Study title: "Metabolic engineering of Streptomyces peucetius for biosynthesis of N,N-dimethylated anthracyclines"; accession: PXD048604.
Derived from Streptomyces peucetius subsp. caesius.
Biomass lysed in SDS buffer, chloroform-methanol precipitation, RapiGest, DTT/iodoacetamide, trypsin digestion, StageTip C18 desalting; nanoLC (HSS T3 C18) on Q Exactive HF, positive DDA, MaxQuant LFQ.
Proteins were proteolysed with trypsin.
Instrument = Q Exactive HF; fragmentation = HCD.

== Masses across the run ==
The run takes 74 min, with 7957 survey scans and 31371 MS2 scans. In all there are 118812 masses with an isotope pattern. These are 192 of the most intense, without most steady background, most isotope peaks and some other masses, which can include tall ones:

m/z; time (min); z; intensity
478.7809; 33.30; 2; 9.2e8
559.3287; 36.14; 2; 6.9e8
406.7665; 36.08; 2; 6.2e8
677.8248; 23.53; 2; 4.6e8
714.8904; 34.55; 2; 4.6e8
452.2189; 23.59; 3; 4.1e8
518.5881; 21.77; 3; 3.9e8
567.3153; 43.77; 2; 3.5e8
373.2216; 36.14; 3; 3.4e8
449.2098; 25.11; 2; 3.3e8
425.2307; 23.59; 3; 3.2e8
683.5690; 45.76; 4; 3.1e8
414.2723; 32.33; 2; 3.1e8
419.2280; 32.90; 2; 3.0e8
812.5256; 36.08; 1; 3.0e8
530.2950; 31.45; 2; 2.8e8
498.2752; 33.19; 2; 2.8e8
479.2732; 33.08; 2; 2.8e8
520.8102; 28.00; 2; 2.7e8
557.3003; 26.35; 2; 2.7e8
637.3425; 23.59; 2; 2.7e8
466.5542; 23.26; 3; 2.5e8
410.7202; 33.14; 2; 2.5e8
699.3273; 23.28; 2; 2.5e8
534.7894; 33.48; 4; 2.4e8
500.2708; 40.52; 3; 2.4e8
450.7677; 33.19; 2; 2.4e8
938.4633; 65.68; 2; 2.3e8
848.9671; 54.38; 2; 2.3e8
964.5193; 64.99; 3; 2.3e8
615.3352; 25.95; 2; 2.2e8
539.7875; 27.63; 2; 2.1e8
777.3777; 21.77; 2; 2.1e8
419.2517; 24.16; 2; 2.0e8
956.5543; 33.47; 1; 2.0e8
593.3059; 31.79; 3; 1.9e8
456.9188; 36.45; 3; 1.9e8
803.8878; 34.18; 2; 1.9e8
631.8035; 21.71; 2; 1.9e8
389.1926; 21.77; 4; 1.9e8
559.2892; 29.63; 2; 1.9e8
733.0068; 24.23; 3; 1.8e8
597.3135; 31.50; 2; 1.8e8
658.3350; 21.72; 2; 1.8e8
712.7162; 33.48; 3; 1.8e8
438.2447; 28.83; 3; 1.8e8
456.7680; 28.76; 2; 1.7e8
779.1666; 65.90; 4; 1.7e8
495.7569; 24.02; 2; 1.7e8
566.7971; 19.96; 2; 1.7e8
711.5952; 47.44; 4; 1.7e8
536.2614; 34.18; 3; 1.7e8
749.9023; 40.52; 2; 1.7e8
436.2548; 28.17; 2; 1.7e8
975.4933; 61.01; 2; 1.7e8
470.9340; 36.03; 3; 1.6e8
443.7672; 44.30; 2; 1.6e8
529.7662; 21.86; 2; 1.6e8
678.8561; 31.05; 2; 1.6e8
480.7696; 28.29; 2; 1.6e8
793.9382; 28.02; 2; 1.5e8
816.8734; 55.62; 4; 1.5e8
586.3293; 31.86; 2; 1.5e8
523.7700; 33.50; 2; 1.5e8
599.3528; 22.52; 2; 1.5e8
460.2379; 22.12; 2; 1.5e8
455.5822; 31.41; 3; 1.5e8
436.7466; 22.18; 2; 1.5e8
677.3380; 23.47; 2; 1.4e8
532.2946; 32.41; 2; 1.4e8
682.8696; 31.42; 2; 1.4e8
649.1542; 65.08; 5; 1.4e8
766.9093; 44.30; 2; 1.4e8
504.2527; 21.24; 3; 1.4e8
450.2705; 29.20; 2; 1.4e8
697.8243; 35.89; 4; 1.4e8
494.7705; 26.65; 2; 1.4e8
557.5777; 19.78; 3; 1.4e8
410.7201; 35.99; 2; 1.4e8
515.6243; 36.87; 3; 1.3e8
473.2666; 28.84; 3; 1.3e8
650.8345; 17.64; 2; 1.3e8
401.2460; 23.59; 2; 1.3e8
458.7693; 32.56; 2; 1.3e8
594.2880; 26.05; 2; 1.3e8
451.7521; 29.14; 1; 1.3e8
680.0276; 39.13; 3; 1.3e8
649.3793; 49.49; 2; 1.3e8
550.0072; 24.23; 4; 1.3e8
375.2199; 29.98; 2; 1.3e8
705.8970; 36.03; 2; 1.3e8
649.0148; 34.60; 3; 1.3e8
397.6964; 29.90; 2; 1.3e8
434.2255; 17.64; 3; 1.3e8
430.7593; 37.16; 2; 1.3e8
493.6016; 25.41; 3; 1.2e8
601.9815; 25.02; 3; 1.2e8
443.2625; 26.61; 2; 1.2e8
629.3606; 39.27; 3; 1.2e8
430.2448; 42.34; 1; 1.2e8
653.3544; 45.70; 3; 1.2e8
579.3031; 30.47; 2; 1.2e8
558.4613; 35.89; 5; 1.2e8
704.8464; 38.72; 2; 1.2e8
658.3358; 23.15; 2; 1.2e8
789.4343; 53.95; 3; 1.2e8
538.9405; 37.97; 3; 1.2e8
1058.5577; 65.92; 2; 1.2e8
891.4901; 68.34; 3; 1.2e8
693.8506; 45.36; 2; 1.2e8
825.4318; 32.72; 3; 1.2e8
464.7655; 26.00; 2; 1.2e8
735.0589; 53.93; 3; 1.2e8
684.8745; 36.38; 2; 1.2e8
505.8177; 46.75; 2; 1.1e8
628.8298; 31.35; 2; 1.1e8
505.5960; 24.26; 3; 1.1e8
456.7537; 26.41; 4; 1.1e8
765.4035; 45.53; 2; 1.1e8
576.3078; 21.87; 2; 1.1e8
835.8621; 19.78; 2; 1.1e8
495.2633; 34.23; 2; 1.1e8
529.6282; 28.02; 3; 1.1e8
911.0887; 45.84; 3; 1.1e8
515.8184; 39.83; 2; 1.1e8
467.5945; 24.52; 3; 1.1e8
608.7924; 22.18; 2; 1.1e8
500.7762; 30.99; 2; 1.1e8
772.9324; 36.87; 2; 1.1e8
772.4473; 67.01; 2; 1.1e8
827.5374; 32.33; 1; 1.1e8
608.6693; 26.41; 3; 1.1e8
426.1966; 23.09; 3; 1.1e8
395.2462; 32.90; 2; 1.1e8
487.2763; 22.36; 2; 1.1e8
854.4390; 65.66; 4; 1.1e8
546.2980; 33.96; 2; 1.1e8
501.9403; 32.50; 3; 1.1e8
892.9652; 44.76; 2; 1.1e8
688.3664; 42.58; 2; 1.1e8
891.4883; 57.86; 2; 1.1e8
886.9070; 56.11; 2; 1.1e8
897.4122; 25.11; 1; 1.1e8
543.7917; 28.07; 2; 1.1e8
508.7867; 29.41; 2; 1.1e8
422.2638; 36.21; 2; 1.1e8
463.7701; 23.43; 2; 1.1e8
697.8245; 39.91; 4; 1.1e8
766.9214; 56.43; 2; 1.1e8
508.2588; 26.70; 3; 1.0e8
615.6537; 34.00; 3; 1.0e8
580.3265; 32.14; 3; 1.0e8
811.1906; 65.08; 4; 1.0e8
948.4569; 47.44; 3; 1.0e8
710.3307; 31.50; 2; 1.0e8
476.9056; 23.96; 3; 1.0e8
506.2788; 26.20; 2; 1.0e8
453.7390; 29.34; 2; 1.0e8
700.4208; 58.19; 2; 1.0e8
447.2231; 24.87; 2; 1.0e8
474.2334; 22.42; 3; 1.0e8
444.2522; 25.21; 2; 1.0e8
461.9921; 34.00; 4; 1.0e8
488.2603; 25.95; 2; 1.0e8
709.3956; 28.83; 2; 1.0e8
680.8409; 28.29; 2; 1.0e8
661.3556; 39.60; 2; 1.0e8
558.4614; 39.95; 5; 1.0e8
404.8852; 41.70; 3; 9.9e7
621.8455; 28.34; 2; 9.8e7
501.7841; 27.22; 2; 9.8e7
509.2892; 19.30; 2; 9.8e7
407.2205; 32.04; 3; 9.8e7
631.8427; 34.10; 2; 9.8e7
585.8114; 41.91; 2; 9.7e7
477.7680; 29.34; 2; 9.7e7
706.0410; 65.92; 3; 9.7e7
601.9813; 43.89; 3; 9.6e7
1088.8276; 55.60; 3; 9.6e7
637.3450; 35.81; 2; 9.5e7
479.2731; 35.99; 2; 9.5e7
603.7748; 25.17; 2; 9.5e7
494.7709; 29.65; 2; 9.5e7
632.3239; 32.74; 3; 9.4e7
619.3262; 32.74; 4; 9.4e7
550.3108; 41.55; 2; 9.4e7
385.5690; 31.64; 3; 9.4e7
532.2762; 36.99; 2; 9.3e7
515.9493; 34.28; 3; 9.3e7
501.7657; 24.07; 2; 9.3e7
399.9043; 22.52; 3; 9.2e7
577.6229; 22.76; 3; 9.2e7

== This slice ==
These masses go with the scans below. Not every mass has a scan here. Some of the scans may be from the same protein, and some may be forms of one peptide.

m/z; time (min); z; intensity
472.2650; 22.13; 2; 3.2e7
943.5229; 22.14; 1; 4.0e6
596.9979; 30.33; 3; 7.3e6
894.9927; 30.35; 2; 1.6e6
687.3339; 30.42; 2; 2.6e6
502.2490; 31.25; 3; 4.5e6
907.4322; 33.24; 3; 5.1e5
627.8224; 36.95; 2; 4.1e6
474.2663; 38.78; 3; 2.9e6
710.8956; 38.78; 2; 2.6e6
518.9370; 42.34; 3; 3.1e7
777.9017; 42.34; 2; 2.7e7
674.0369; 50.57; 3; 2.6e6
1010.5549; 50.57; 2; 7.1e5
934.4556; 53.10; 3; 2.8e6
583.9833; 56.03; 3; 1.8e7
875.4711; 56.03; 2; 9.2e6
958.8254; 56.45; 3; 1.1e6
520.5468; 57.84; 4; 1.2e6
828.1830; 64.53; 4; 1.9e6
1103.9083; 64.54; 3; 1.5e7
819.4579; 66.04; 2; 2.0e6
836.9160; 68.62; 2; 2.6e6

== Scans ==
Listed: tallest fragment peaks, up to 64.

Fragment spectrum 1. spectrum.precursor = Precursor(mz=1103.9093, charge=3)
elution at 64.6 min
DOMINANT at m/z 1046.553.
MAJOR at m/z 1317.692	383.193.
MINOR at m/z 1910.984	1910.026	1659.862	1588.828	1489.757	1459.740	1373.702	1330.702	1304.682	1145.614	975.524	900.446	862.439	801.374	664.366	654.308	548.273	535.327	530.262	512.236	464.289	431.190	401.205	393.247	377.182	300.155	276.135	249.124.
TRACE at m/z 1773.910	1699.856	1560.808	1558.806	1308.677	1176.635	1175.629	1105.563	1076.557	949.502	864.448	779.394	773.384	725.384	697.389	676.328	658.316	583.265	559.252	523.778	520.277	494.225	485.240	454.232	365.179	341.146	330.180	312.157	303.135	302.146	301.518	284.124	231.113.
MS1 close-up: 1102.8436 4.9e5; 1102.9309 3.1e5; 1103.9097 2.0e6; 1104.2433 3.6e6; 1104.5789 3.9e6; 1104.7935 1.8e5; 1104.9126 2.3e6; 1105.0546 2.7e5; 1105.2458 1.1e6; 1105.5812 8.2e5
Identified fragments: 231.113 internal-TF-H2O, 249.124 internal-TF, 276.135 internal-FQ, 284.124 internal-PGE, 300.155 b3, 341.146 internal-PGEG, 377.182 internal-TFQ, 383.193 b4-H2O, 393.247 y3, 401.205 b4, 454.232 internal-PGEGI, 464.289 y4, 512.236 internal-PGLDE, 520.277 a5, 523.778 y10 2+, 530.262 b5-H2O, 535.327 y5, 548.273 b5, 658.316 b6-H2O, 664.366 y6, 676.328 b6, 773.384 b7, 779.394 y7, 949.502 y9, 1046.553 y10, 1145.614 y11, 1308.677 y26-H2O 2+, 1317.692 y26 2+, 1330.702 y13, 1459.740 y14, 1558.806 y15, 1659.862 y16, 1910.026 y18
Assignment: AEVTFQPGEGITGIHLTVEGQVPGLDEAAFVK
Est. probability: 0.99
Runners-up: none

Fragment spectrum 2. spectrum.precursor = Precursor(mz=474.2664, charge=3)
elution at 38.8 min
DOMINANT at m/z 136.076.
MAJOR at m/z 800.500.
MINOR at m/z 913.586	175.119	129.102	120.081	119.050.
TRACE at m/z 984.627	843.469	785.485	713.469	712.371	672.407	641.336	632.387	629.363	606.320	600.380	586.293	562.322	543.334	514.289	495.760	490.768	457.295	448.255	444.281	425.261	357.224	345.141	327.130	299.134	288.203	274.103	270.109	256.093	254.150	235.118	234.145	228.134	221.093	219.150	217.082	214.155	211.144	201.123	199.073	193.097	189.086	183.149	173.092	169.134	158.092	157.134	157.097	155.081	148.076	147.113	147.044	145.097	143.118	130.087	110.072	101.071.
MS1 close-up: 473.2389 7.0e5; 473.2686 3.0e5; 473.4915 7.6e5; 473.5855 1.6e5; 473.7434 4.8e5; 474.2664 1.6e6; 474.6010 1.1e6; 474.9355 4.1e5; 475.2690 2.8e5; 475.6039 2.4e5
Identified fragments: 129.102 y1-H2O, 130.087 y1-NH3, 136.076 Y immonium, 145.097 internal-TA-CO, 147.113 y1, 155.081 internal-TA-H2O, 173.092 internal-TA, 183.149 internal-PL-CO, 189.086 internal-DT-CO, 193.097 a2, 199.073 internal-DT-H2O, 201.123 internal-IS, 211.144 internal-PL, 217.082 internal-DT, 221.093 b2, 234.145 y2, 256.093 internal-GDT-H2O, 274.103 internal-GDT, 345.141 internal-GDTA, 357.224 internal-SLR, 444.281 y4, 457.295 y8 2+, 543.334 y10 2+, 600.380 y5, 629.363 y12 2+, 713.469 y6, 800.500 y7, 913.586 y8, 984.627 y9
Assignment: YGDTAISLRPLSK
Est. probability: 0.99
Runners-up: none

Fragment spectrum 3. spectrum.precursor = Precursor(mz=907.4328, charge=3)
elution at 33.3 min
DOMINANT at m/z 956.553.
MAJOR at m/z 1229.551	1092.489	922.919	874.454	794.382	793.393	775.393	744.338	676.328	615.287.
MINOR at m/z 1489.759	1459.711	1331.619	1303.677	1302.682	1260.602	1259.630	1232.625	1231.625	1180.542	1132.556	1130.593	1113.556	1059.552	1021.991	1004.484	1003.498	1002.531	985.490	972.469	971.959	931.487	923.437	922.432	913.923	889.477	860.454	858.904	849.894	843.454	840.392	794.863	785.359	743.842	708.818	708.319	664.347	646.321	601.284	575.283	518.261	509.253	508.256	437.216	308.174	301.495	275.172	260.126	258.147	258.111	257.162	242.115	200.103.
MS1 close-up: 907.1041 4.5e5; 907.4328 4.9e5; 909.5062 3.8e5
Identified fragments: 242.115 b3-H2O, 257.162 y2-H2O, 258.147 y2-NH3, 260.126 b3, 275.172 y2, 518.261 y4, 575.283 y5, 615.287 b11 2+, 676.328 y6, 708.319 b12 2+, 708.818 b12 2+ M+1, 743.842 b13 2+, 744.338 b13 2+ M+1, 775.393 y7, 785.359 b14-H2O 2+, 849.894 b15-NH3 2+, 874.454 y8, 913.923 b16-NH3 2+, 922.432 b16 2+, 971.959 b17 2+, 972.469 b17 2+ M+1, 985.490 y9-NH3, 1002.531 y9, 1092.489 b10, 1113.556 y10-NH3, 1130.593 y10, 1229.551 b11, 1231.625 y11, 1232.625 y11 M+1, 1302.682 y12, 1303.677 y12 M+1
Assignment: SATYPDRETAHWATQQVVTGNEQK via the M+3 peak
Est. probability: 0.80
Runners-up: anything else (0.20)

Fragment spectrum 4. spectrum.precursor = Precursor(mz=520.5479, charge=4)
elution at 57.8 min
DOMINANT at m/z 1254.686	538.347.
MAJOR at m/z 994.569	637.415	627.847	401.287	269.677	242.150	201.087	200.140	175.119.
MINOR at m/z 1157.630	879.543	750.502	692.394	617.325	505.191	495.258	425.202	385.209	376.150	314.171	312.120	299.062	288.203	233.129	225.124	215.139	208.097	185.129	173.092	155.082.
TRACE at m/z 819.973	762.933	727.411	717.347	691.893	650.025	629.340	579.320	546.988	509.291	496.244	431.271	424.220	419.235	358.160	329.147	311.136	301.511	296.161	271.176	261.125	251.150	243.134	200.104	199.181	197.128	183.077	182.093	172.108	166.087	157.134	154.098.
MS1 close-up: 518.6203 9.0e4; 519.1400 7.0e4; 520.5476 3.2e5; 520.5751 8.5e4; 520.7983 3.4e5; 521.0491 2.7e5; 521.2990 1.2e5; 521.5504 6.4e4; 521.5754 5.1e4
Identified fragments: 157.134 internal-LA-CO, 172.108 y1-NH3, 173.092 internal-AE-CO, 183.077 internal-AE-H2O, 185.129 internal-LA, 200.104 internal-QA, 200.140 internal-AK, 201.087 internal-AE, 215.139 internal-EL-CO, 225.124 b2-NH3, 233.129 internal-PY-CO, 242.150 b2, 243.134 internal-EL, 251.150 internal-HL, 261.125 internal-PY, 269.677 y4 2+, 271.176 y2-NH3, 288.203 y2, 296.161 b3-NH3, 311.136 internal-QAE-H2O, 314.171 internal-AEL, 329.147 internal-QAE, 358.160 internal-DEL, 376.150 internal-PYD, 385.209 internal-AELA, 401.287 y3, 424.220 b4-H2O, 425.202 b4-NH3, 431.271 y7-H2O 2+, 505.191 internal-PYDE, 538.347 y4, 579.320 y9 2+, 627.847 y10 2+, 637.415 y5, 691.893 y11 2+, 692.394 y11 2+ M+1, 717.347 internal-PYDELV, 727.411 y12 2+, 750.502 y6, 762.933 y13 2+, 879.543 y7, 994.569 y8, 1157.630 y9, 1254.686 y10
Assignment: IQAELAAKPYDELVHLVR(+14.02)
Est. probability: 0.70
Runners-up: anything else (0.30)

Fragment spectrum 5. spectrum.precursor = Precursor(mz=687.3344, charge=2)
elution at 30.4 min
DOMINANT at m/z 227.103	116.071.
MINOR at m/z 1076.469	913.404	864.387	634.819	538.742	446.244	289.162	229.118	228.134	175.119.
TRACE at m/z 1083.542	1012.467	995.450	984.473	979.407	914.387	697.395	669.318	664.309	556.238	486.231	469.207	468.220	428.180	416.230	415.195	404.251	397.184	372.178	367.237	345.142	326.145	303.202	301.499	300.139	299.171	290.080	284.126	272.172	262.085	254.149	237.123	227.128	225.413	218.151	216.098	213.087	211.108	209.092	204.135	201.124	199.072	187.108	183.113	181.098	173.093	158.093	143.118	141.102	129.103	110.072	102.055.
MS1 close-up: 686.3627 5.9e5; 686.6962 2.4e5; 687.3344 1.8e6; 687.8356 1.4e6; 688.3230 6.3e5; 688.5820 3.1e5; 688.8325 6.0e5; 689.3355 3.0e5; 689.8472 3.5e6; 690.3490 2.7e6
Identified fragments: 102.055 E immonium, 116.071 y1, 227.103 y2-H2O, 326.145 b4-H2O, 345.142 internal-SQE, 397.184 b5-H2O, 415.195 b5, 468.220 b6-H2O, 469.207 b6-NH3, 486.231 b6, 556.238 b7-NH3, 913.404 b10-H2O, 914.387 b10-NH3, 1012.467 b11-H2O
Assignment: AGNTAASQETVVEP
Est. probability: 0.60
Runners-up: anything else (0.40)
Looks chimeric with: LNAPDAEQMTER (2+), giving 175.119 y1, 228.134 b2, 299.171 b3, 664.309 y5, 864.387 y7, 1076.469 y9

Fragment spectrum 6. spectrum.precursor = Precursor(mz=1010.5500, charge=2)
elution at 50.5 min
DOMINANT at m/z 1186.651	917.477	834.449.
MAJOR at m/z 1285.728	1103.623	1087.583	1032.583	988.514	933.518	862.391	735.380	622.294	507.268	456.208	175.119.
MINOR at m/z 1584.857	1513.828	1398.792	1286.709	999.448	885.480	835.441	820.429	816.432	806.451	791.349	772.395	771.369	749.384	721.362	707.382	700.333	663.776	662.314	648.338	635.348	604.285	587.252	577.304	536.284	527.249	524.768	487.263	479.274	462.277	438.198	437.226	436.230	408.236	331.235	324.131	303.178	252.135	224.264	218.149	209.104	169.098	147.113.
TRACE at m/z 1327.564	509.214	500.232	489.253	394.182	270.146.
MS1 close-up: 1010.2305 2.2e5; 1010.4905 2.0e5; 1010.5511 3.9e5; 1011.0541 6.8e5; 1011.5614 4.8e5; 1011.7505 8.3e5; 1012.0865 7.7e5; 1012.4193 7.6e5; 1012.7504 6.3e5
Identified fragments: 147.113 y1, 169.098 internal-AP, 209.104 internal-HA, 218.149 y2, 252.135 internal-PAT-H2O, 270.146 internal-PAT, 324.131 internal-HAD, 331.235 y3, 394.182 internal-GQHA, 408.236 a4, 436.230 b4, 456.208 internal-PATAD, 462.277 y4, 479.274 a5, 489.253 b5-H2O, 507.268 b5, 577.304 y5, 587.252 internal-PATADM, 604.285 b6-H2O, 622.294 b6, 648.338 y6, 707.382 a7, 735.380 b7, 749.384 y7, 806.451 a8, 816.432 b8-H2O, 820.429 y8, 834.449 b8, 917.477 y9, 933.518 b9, 988.514 y10, 1032.583 b10, 1087.583 y11, 1103.623 b11, 1186.651 y12, 1285.728 y13, 1398.792 y14, 1513.828 y15, 1584.857 y16
Assignment: IGQHADLVVVAPATADMLAK
Est. probability: 0.99
Runners-up: none
From: Coenzyme A biosynthesis bifunctional protein CoaBC (coaBC, A0ABY6I5B3)

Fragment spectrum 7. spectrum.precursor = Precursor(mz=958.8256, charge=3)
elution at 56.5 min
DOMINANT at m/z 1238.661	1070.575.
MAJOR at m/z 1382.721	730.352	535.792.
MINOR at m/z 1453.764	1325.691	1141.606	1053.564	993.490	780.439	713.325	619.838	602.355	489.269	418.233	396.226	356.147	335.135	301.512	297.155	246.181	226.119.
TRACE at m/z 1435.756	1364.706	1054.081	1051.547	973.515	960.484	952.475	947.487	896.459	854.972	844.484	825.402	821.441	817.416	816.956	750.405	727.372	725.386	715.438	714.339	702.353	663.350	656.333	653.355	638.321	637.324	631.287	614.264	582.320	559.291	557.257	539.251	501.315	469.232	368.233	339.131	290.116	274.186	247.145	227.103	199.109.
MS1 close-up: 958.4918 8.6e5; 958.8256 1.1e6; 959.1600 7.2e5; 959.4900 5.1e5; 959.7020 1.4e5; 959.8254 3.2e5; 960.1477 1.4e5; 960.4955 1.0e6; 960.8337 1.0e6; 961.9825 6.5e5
Identified fragments: 246.181 y2, 297.155 internal-PQA, 335.135 b3, 356.147 internal-PEE, 396.226 internal-PQAV, 418.233 y4, 469.232 internal-PEEL, 489.269 y5, 535.792 y10 2+, 582.320 internal-PEELL, 602.355 y6, 614.264 b6-NH3, 631.287 b6, 653.355 internal-PEELLA, 713.325 b7-NH3, 715.438 y7, 730.352 b7, 844.484 y8, 952.475 precursor-NH3 3+, 973.515 y9, 1053.564 y10-NH3, 1070.575 y10
Assignment: GNYPQAVSIEGTSVAGSPSPEELLAGDVK via the M+2 peak
Est. probability: 0.90
Runners-up: none

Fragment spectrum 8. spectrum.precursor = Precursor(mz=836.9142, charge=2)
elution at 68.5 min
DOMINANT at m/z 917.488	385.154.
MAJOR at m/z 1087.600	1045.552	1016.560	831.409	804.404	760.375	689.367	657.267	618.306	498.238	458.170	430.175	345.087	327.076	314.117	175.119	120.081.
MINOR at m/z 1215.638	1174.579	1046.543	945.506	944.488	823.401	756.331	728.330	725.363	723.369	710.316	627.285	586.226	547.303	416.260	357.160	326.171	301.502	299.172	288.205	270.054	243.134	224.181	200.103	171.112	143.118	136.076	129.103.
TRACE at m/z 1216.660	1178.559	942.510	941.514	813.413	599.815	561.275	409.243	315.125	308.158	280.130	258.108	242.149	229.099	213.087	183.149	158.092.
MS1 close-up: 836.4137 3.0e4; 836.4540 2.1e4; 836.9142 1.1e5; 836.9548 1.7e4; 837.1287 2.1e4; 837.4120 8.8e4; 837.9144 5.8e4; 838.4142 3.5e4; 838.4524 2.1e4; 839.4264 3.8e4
Identified fragments: 143.118 internal-GL-CO, 158.092 y1-NH3, 171.112 internal-GL, 175.119 y1, 200.103 internal-QA, 242.149 internal-LQ, 258.108 internal-DAA, 270.054 b3-H2O, 288.205 y2, 299.172 internal-GLQ, 327.076 b4-H2O, 345.087 b4, 416.260 y3, 430.175 a5, 458.170 b5, 547.303 y4, 586.226 b6, 599.815 y11-NH3 2+, 657.267 b7, 689.367 y6, 756.331 b8, 804.404 y7, 917.488 y8, 1016.560 y9, 1087.600 y10, 1215.638 y11
Assignment: C(+39.99)GSGLQAVLDAAMQIR
Est. probability: 0.70
Runners-up: anything else (0.30)

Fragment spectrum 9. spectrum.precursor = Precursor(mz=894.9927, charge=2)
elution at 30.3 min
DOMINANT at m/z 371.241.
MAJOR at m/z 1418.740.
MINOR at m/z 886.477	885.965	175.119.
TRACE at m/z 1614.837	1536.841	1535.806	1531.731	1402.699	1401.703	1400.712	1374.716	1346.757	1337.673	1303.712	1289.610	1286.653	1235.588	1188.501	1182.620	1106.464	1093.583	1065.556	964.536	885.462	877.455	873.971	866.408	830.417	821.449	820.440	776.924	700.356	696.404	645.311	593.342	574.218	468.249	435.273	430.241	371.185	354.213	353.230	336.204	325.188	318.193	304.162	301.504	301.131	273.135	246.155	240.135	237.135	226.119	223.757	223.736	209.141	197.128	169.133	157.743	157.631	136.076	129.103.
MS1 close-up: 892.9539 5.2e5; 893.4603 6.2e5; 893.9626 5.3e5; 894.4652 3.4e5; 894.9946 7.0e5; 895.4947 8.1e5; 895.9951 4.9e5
Identified fragments: 169.133 internal-PV-CO, 175.119 y1, 197.128 internal-PV, 209.141 a2, 237.135 b2, 318.193 b3-H2O, 336.204 b3, 353.230 y3-H2O, 354.213 y3-NH3, 371.241 y3, 435.273 b4, 593.342 b6, 696.404 y6, 776.924 y15 2+, 886.477 precursor-NH3 2+, 964.536 b10, 1093.583 b11, 1303.712 b13, 1337.673 y13-NH3, 1401.703 b14-NH3, 1402.699 b14-NH3 M+1, 1418.740 b14, 1535.806 y15-NH3
Assignment: HVVVSAGGTREPLDPVR
Est. probability: 0.99
Runners-up: none
From: Coenzyme A biosynthesis bifunctional protein CoaBC (coaBC, A0ABY6I5B3)

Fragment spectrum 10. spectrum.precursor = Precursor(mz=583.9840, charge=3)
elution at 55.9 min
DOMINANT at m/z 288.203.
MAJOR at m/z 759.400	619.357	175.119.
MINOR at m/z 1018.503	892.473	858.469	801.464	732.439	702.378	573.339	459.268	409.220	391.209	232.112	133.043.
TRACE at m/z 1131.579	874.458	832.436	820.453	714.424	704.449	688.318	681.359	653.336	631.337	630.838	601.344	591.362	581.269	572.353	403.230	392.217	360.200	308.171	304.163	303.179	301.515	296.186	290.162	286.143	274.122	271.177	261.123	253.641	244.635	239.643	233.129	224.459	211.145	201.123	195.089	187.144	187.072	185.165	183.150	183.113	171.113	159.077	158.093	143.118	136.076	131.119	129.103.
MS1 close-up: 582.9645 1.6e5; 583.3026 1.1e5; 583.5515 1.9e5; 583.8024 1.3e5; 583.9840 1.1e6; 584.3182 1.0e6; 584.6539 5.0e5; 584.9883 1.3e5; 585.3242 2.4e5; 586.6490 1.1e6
Identified fragments: 133.043 C(cam) immonium, 143.118 internal-GL-CO, 158.093 y1-NH3, 159.077 internal-GE-CO, 171.113 internal-GL, 175.119 y1, 183.150 internal-PI-CO, 187.072 internal-GE, 195.089 b2, 211.145 internal-PI, 244.635 b5-H2O 2+, 253.641 b5 2+, 271.177 y2-NH3, 274.122 internal-LC(+57.02), 286.143 internal-VGE, 288.203 y2, 290.162 b3-H2O, 308.171 b3, 391.209 b4-H2O, 403.230 y3, 409.220 b4, 573.339 y5, 591.362 a6, 601.344 b6-H2O, 619.357 b6, 702.378 y6, 704.449 a7, 714.424 b7-H2O, 732.439 b7, 759.400 y7, 858.469 y8, 874.458 b8-H2O, 892.473 b8, 1018.503 y9, 1131.579 y10
Assignment: HGLTPILC(+57.02)VGEGLDIR
Est. probability: 0.99
Runners-up: none

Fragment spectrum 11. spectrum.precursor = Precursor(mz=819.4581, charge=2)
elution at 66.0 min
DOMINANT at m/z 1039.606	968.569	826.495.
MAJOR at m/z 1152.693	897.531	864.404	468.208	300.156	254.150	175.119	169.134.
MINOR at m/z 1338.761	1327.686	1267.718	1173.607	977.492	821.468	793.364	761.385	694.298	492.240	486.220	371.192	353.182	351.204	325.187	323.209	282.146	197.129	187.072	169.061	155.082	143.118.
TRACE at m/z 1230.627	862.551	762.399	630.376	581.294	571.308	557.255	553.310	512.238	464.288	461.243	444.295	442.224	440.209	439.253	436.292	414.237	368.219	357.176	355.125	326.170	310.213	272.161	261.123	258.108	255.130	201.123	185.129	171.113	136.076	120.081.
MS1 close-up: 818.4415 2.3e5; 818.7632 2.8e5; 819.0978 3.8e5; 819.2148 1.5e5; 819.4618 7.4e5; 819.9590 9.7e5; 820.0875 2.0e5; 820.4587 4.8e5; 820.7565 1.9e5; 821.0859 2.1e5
Identified fragments: 143.118 internal-GI-CO, 169.061 b2-H2O, 169.134 internal-PV-CO, 171.113 internal-GI, 175.119 y1, 185.129 internal-IA, 187.072 b2, 197.129 internal-PV, 272.161 a3, 282.146 b3-H2O, 300.156 b3, 353.182 b4-H2O, 357.176 internal-GIAD, 371.192 b4, 444.295 y4, 468.208 b5-H2O, 486.220 b5, 553.310 internal-PVWGL, 581.294 b6-H2O, 630.376 y5, 826.495 y7, 897.531 y8, 968.569 y9, 1039.606 y10, 1152.693 y11, 1267.718 y12, 1338.761 y13
Assignment: EGIADLAAAPVWGLVR
Est. probability: 0.99
Runners-up: none

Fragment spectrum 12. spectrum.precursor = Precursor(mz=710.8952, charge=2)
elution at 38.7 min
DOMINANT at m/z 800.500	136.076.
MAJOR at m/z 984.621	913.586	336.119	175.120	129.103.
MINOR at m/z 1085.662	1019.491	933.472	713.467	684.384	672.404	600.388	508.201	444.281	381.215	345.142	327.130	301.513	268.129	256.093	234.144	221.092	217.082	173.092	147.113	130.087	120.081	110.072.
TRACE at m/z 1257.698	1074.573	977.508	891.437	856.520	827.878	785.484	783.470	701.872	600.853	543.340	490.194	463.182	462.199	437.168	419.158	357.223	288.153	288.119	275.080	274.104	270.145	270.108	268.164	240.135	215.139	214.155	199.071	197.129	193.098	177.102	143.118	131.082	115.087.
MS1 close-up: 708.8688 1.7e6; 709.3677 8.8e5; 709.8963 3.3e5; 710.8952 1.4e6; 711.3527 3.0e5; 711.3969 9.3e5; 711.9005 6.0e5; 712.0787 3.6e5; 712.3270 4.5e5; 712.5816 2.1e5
The same neutral mass as scan 2, in a different charge state and at about the same time. Shared peaks include scan 2's y2, y4, y5, y6, y7, y8, y9 and y10 2+.
Identified fragments: 129.103 y1-H2O, 130.087 y1-NH3, 136.076 Y immonium, 147.113 y1, 173.092 internal-TA, 193.098 a2, 199.071 internal-DT-H2O, 217.082 internal-DT, 221.092 b2, 234.144 y2, 256.093 internal-GDT-H2O, 270.108 internal-DTA-H2O, 274.104 internal-GDT, 288.119 internal-DTA, 336.119 b3, 345.142 internal-GDTA, 357.223 internal-SLR, 419.158 b4-H2O, 437.168 b4, 444.281 y4, 490.194 b5-H2O, 508.201 b5, 543.340 y10 2+, 600.388 y5, 600.853 y11 2+, 713.467 y6, 783.470 y7-NH3, 800.500 y7, 913.586 y8, 977.508 b9, 984.621 y9, 1074.573 b10, 1085.662 y10
Assignment: YGDTAISLRPLSK
Est. probability: 0.99
Runners-up: none

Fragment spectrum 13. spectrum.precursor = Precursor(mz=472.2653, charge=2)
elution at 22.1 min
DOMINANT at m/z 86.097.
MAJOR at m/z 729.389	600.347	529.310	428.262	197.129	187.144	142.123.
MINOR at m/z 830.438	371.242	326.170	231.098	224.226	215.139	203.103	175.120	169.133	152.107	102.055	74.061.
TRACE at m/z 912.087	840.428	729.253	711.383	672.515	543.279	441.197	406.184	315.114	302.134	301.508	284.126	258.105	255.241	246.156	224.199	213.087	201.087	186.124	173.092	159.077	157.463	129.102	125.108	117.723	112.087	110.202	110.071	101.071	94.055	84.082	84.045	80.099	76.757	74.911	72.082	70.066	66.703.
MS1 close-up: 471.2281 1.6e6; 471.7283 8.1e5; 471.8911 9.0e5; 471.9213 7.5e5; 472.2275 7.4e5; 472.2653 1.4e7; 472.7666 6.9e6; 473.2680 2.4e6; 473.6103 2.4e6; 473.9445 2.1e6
Identified fragments: 70.066 P immonium, 72.082 V immonium, 74.061 T immonium, 84.045 E-H2O immonium, 86.097 L/I immonium, 102.055 E immonium, 112.087 R-NH3 immonium, 159.077 internal-TG, 173.092 internal-AT, 175.120 y1, 187.144 a2, 197.129 b2-H2O, 201.087 internal-EA, 203.103 internal-TE-CO, 213.087 internal-TE-H2O, 215.139 b2, 231.098 internal-TE, 284.126 internal-TEA-H2O, 302.134 internal-TEA, 326.170 b3-H2O, 371.242 y3, 428.262 y4, 529.310 y5, 600.347 y6, 711.383 y7-H2O, 729.389 y7, 830.438 y8
Assignment: LTEATGPVR
Est. probability: 0.99
Runners-up: none

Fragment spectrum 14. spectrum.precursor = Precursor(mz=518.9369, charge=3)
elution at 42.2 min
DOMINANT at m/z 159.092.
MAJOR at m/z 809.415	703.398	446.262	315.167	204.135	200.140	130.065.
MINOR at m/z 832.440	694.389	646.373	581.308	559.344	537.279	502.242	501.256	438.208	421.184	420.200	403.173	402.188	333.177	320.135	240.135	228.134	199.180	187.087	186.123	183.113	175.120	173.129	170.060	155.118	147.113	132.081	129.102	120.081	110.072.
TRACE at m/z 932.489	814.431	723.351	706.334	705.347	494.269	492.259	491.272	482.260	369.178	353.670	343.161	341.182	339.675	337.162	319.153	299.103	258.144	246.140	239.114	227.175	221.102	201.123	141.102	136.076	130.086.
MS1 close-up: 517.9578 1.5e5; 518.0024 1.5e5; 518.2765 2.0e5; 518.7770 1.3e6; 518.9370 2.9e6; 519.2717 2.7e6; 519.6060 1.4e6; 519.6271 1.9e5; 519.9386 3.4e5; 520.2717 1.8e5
Identified fragments: 110.072 H immonium, 129.102 y1-H2O, 130.086 y1-NH3, 147.113 y1, 159.092 W immonium, 173.129 internal-TV-CO, 183.113 internal-TV-H2O, 186.123 y2-H2O, 199.180 internal-LL-CO, 201.123 internal-TV, 204.135 y2, 221.102 internal-HT-H2O, 227.175 internal-LL, 239.114 internal-HT, 240.135 internal-GSL-H2O, 258.144 internal-GSL, 315.167 y3-H2O, 319.153 b3-H2O, 320.135 b3-NH3, 333.177 y3, 337.162 b3, 353.670 b6-NH3 2+, 420.200 b4-H2O, 421.184 b4-NH3, 438.208 b4, 446.262 y4, 501.256 y9-NH3 2+, 537.279 b5, 559.344 y5, 646.373 y6, 703.398 y7, 705.347 b6-H2O, 706.334 b6-NH3, 723.351 b6, 814.431 y8-H2O, 832.440 y8
Assignment: QAHTVWEGSLLEGK
Est. probability: 0.99
Runners-up: none
Looks chimeric with: NIDLSGYVR (2+), giving 175.120 y1, 228.134 b2, 343.161 b3, 494.269 y4, 581.308 y5, 694.389 y6, 809.415 y7

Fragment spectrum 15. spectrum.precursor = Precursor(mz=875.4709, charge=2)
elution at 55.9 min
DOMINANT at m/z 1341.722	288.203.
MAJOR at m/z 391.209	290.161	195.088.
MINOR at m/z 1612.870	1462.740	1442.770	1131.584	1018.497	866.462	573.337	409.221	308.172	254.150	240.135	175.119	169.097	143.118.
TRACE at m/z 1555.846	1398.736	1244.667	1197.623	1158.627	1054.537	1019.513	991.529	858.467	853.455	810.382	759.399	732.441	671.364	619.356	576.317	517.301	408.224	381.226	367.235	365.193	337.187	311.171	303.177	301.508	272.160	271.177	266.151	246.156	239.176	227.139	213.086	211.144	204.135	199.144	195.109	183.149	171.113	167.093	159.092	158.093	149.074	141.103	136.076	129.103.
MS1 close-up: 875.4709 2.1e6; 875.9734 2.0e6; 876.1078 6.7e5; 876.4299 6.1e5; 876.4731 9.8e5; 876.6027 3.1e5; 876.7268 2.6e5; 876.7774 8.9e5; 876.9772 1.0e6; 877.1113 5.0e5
The same neutral mass as scan 10, at another charge and at about the same time. Recurring here: that scan's b7, y1, y2, y5, y7, y8, y9 and y10.
Identified fragments: 143.118 internal-GL-CO, 158.093 y1-NH3, 167.093 a2, 171.113 internal-GL, 175.119 y1, 183.149 internal-PI-CO, 195.088 b2, 211.144 internal-PI, 254.150 internal-GLT-H2O, 271.177 y2-NH3, 272.160 internal-GLT, 288.203 y2, 290.161 b3-H2O, 308.172 b3, 381.226 a4, 391.209 b4-H2O, 409.221 b4, 573.337 y5, 619.356 b6, 671.364 y12 2+, 732.441 b7, 759.399 y7, 858.467 y8, 866.462 precursor-H2O 2+, 1018.497 y9, 1131.584 y10, 1244.667 y11, 1341.722 y12, 1442.770 y13, 1462.740 b14, 1555.846 y14, 1612.870 y15
Assignment: HGLTPILC(+57.02)VGEGLDIR
Est. probability: 0.99
Runners-up: none

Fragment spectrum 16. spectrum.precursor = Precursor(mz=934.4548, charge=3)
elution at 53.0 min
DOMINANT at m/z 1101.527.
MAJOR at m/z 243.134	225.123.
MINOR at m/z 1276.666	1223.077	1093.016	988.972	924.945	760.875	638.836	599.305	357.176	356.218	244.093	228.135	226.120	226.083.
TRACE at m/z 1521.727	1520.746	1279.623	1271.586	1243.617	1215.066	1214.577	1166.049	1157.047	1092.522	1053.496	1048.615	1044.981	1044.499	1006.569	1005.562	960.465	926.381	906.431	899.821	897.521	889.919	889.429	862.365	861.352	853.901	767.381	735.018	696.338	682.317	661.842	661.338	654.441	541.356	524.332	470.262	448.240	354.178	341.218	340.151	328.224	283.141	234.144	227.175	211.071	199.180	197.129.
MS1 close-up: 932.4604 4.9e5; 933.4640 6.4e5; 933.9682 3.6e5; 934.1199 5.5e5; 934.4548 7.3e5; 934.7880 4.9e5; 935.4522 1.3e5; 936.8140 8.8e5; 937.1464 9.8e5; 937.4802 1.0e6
Identified fragments: no ion series assigned
Assignment: no confident match

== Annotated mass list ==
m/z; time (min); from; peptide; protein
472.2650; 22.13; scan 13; LTEATGPVR; -
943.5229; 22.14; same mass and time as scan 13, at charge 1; LTEATGPVR; -
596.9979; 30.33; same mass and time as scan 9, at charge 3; HVVVSAGGTREPLDPVR; coaBC
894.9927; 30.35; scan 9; HVVVSAGGTREPLDPVR; coaBC
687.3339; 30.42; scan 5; AGNTAASQETVVEP (uncertain); -
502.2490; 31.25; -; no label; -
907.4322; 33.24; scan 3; SATYPDRETAHWATQQVVTGNEQK via the M+3 peak (uncertain); -
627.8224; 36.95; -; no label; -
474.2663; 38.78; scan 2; YGDTAISLRPLSK; -
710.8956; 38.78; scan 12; YGDTAISLRPLSK; -
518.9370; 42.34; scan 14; QAHTVWEGSLLEGK; -
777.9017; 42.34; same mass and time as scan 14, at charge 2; QAHTVWEGSLLEGK; -
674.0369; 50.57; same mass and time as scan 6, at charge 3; IGQHADLVVVAPATADMLAK; coaBC
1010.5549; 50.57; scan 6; IGQHADLVVVAPATADMLAK; coaBC
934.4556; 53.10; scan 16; no label; -
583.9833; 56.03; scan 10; HGLTPILC(+57.02)VGEGLDIR; -
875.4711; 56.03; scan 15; HGLTPILC(+57.02)VGEGLDIR; -
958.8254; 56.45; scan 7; GNYPQAVSIEGTSVAGSPSPEELLAGDVK via the M+2 peak; -
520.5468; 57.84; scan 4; IQAELAAKPYDELVHLVR(+14.02) (uncertain); -
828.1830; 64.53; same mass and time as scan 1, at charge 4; AEVTFQPGEGITGIHLTVEGQVPGLDEAAFVK; -
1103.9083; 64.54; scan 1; AEVTFQPGEGITGIHLTVEGQVPGLDEAAFVK; -
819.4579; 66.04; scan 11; EGIADLAAAPVWGLVR; -
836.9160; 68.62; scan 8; C(+39.99)GSGLQAVLDAAMQIR (uncertain); -

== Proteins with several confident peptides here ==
- Scans 6 and 9: 2 peptides of Coenzyme A biosynthesis bifunctional protein CoaBC (coaBC, A0ABY6I5B3). These scans cover residues 82-101 and 197-213 of its 408 residues.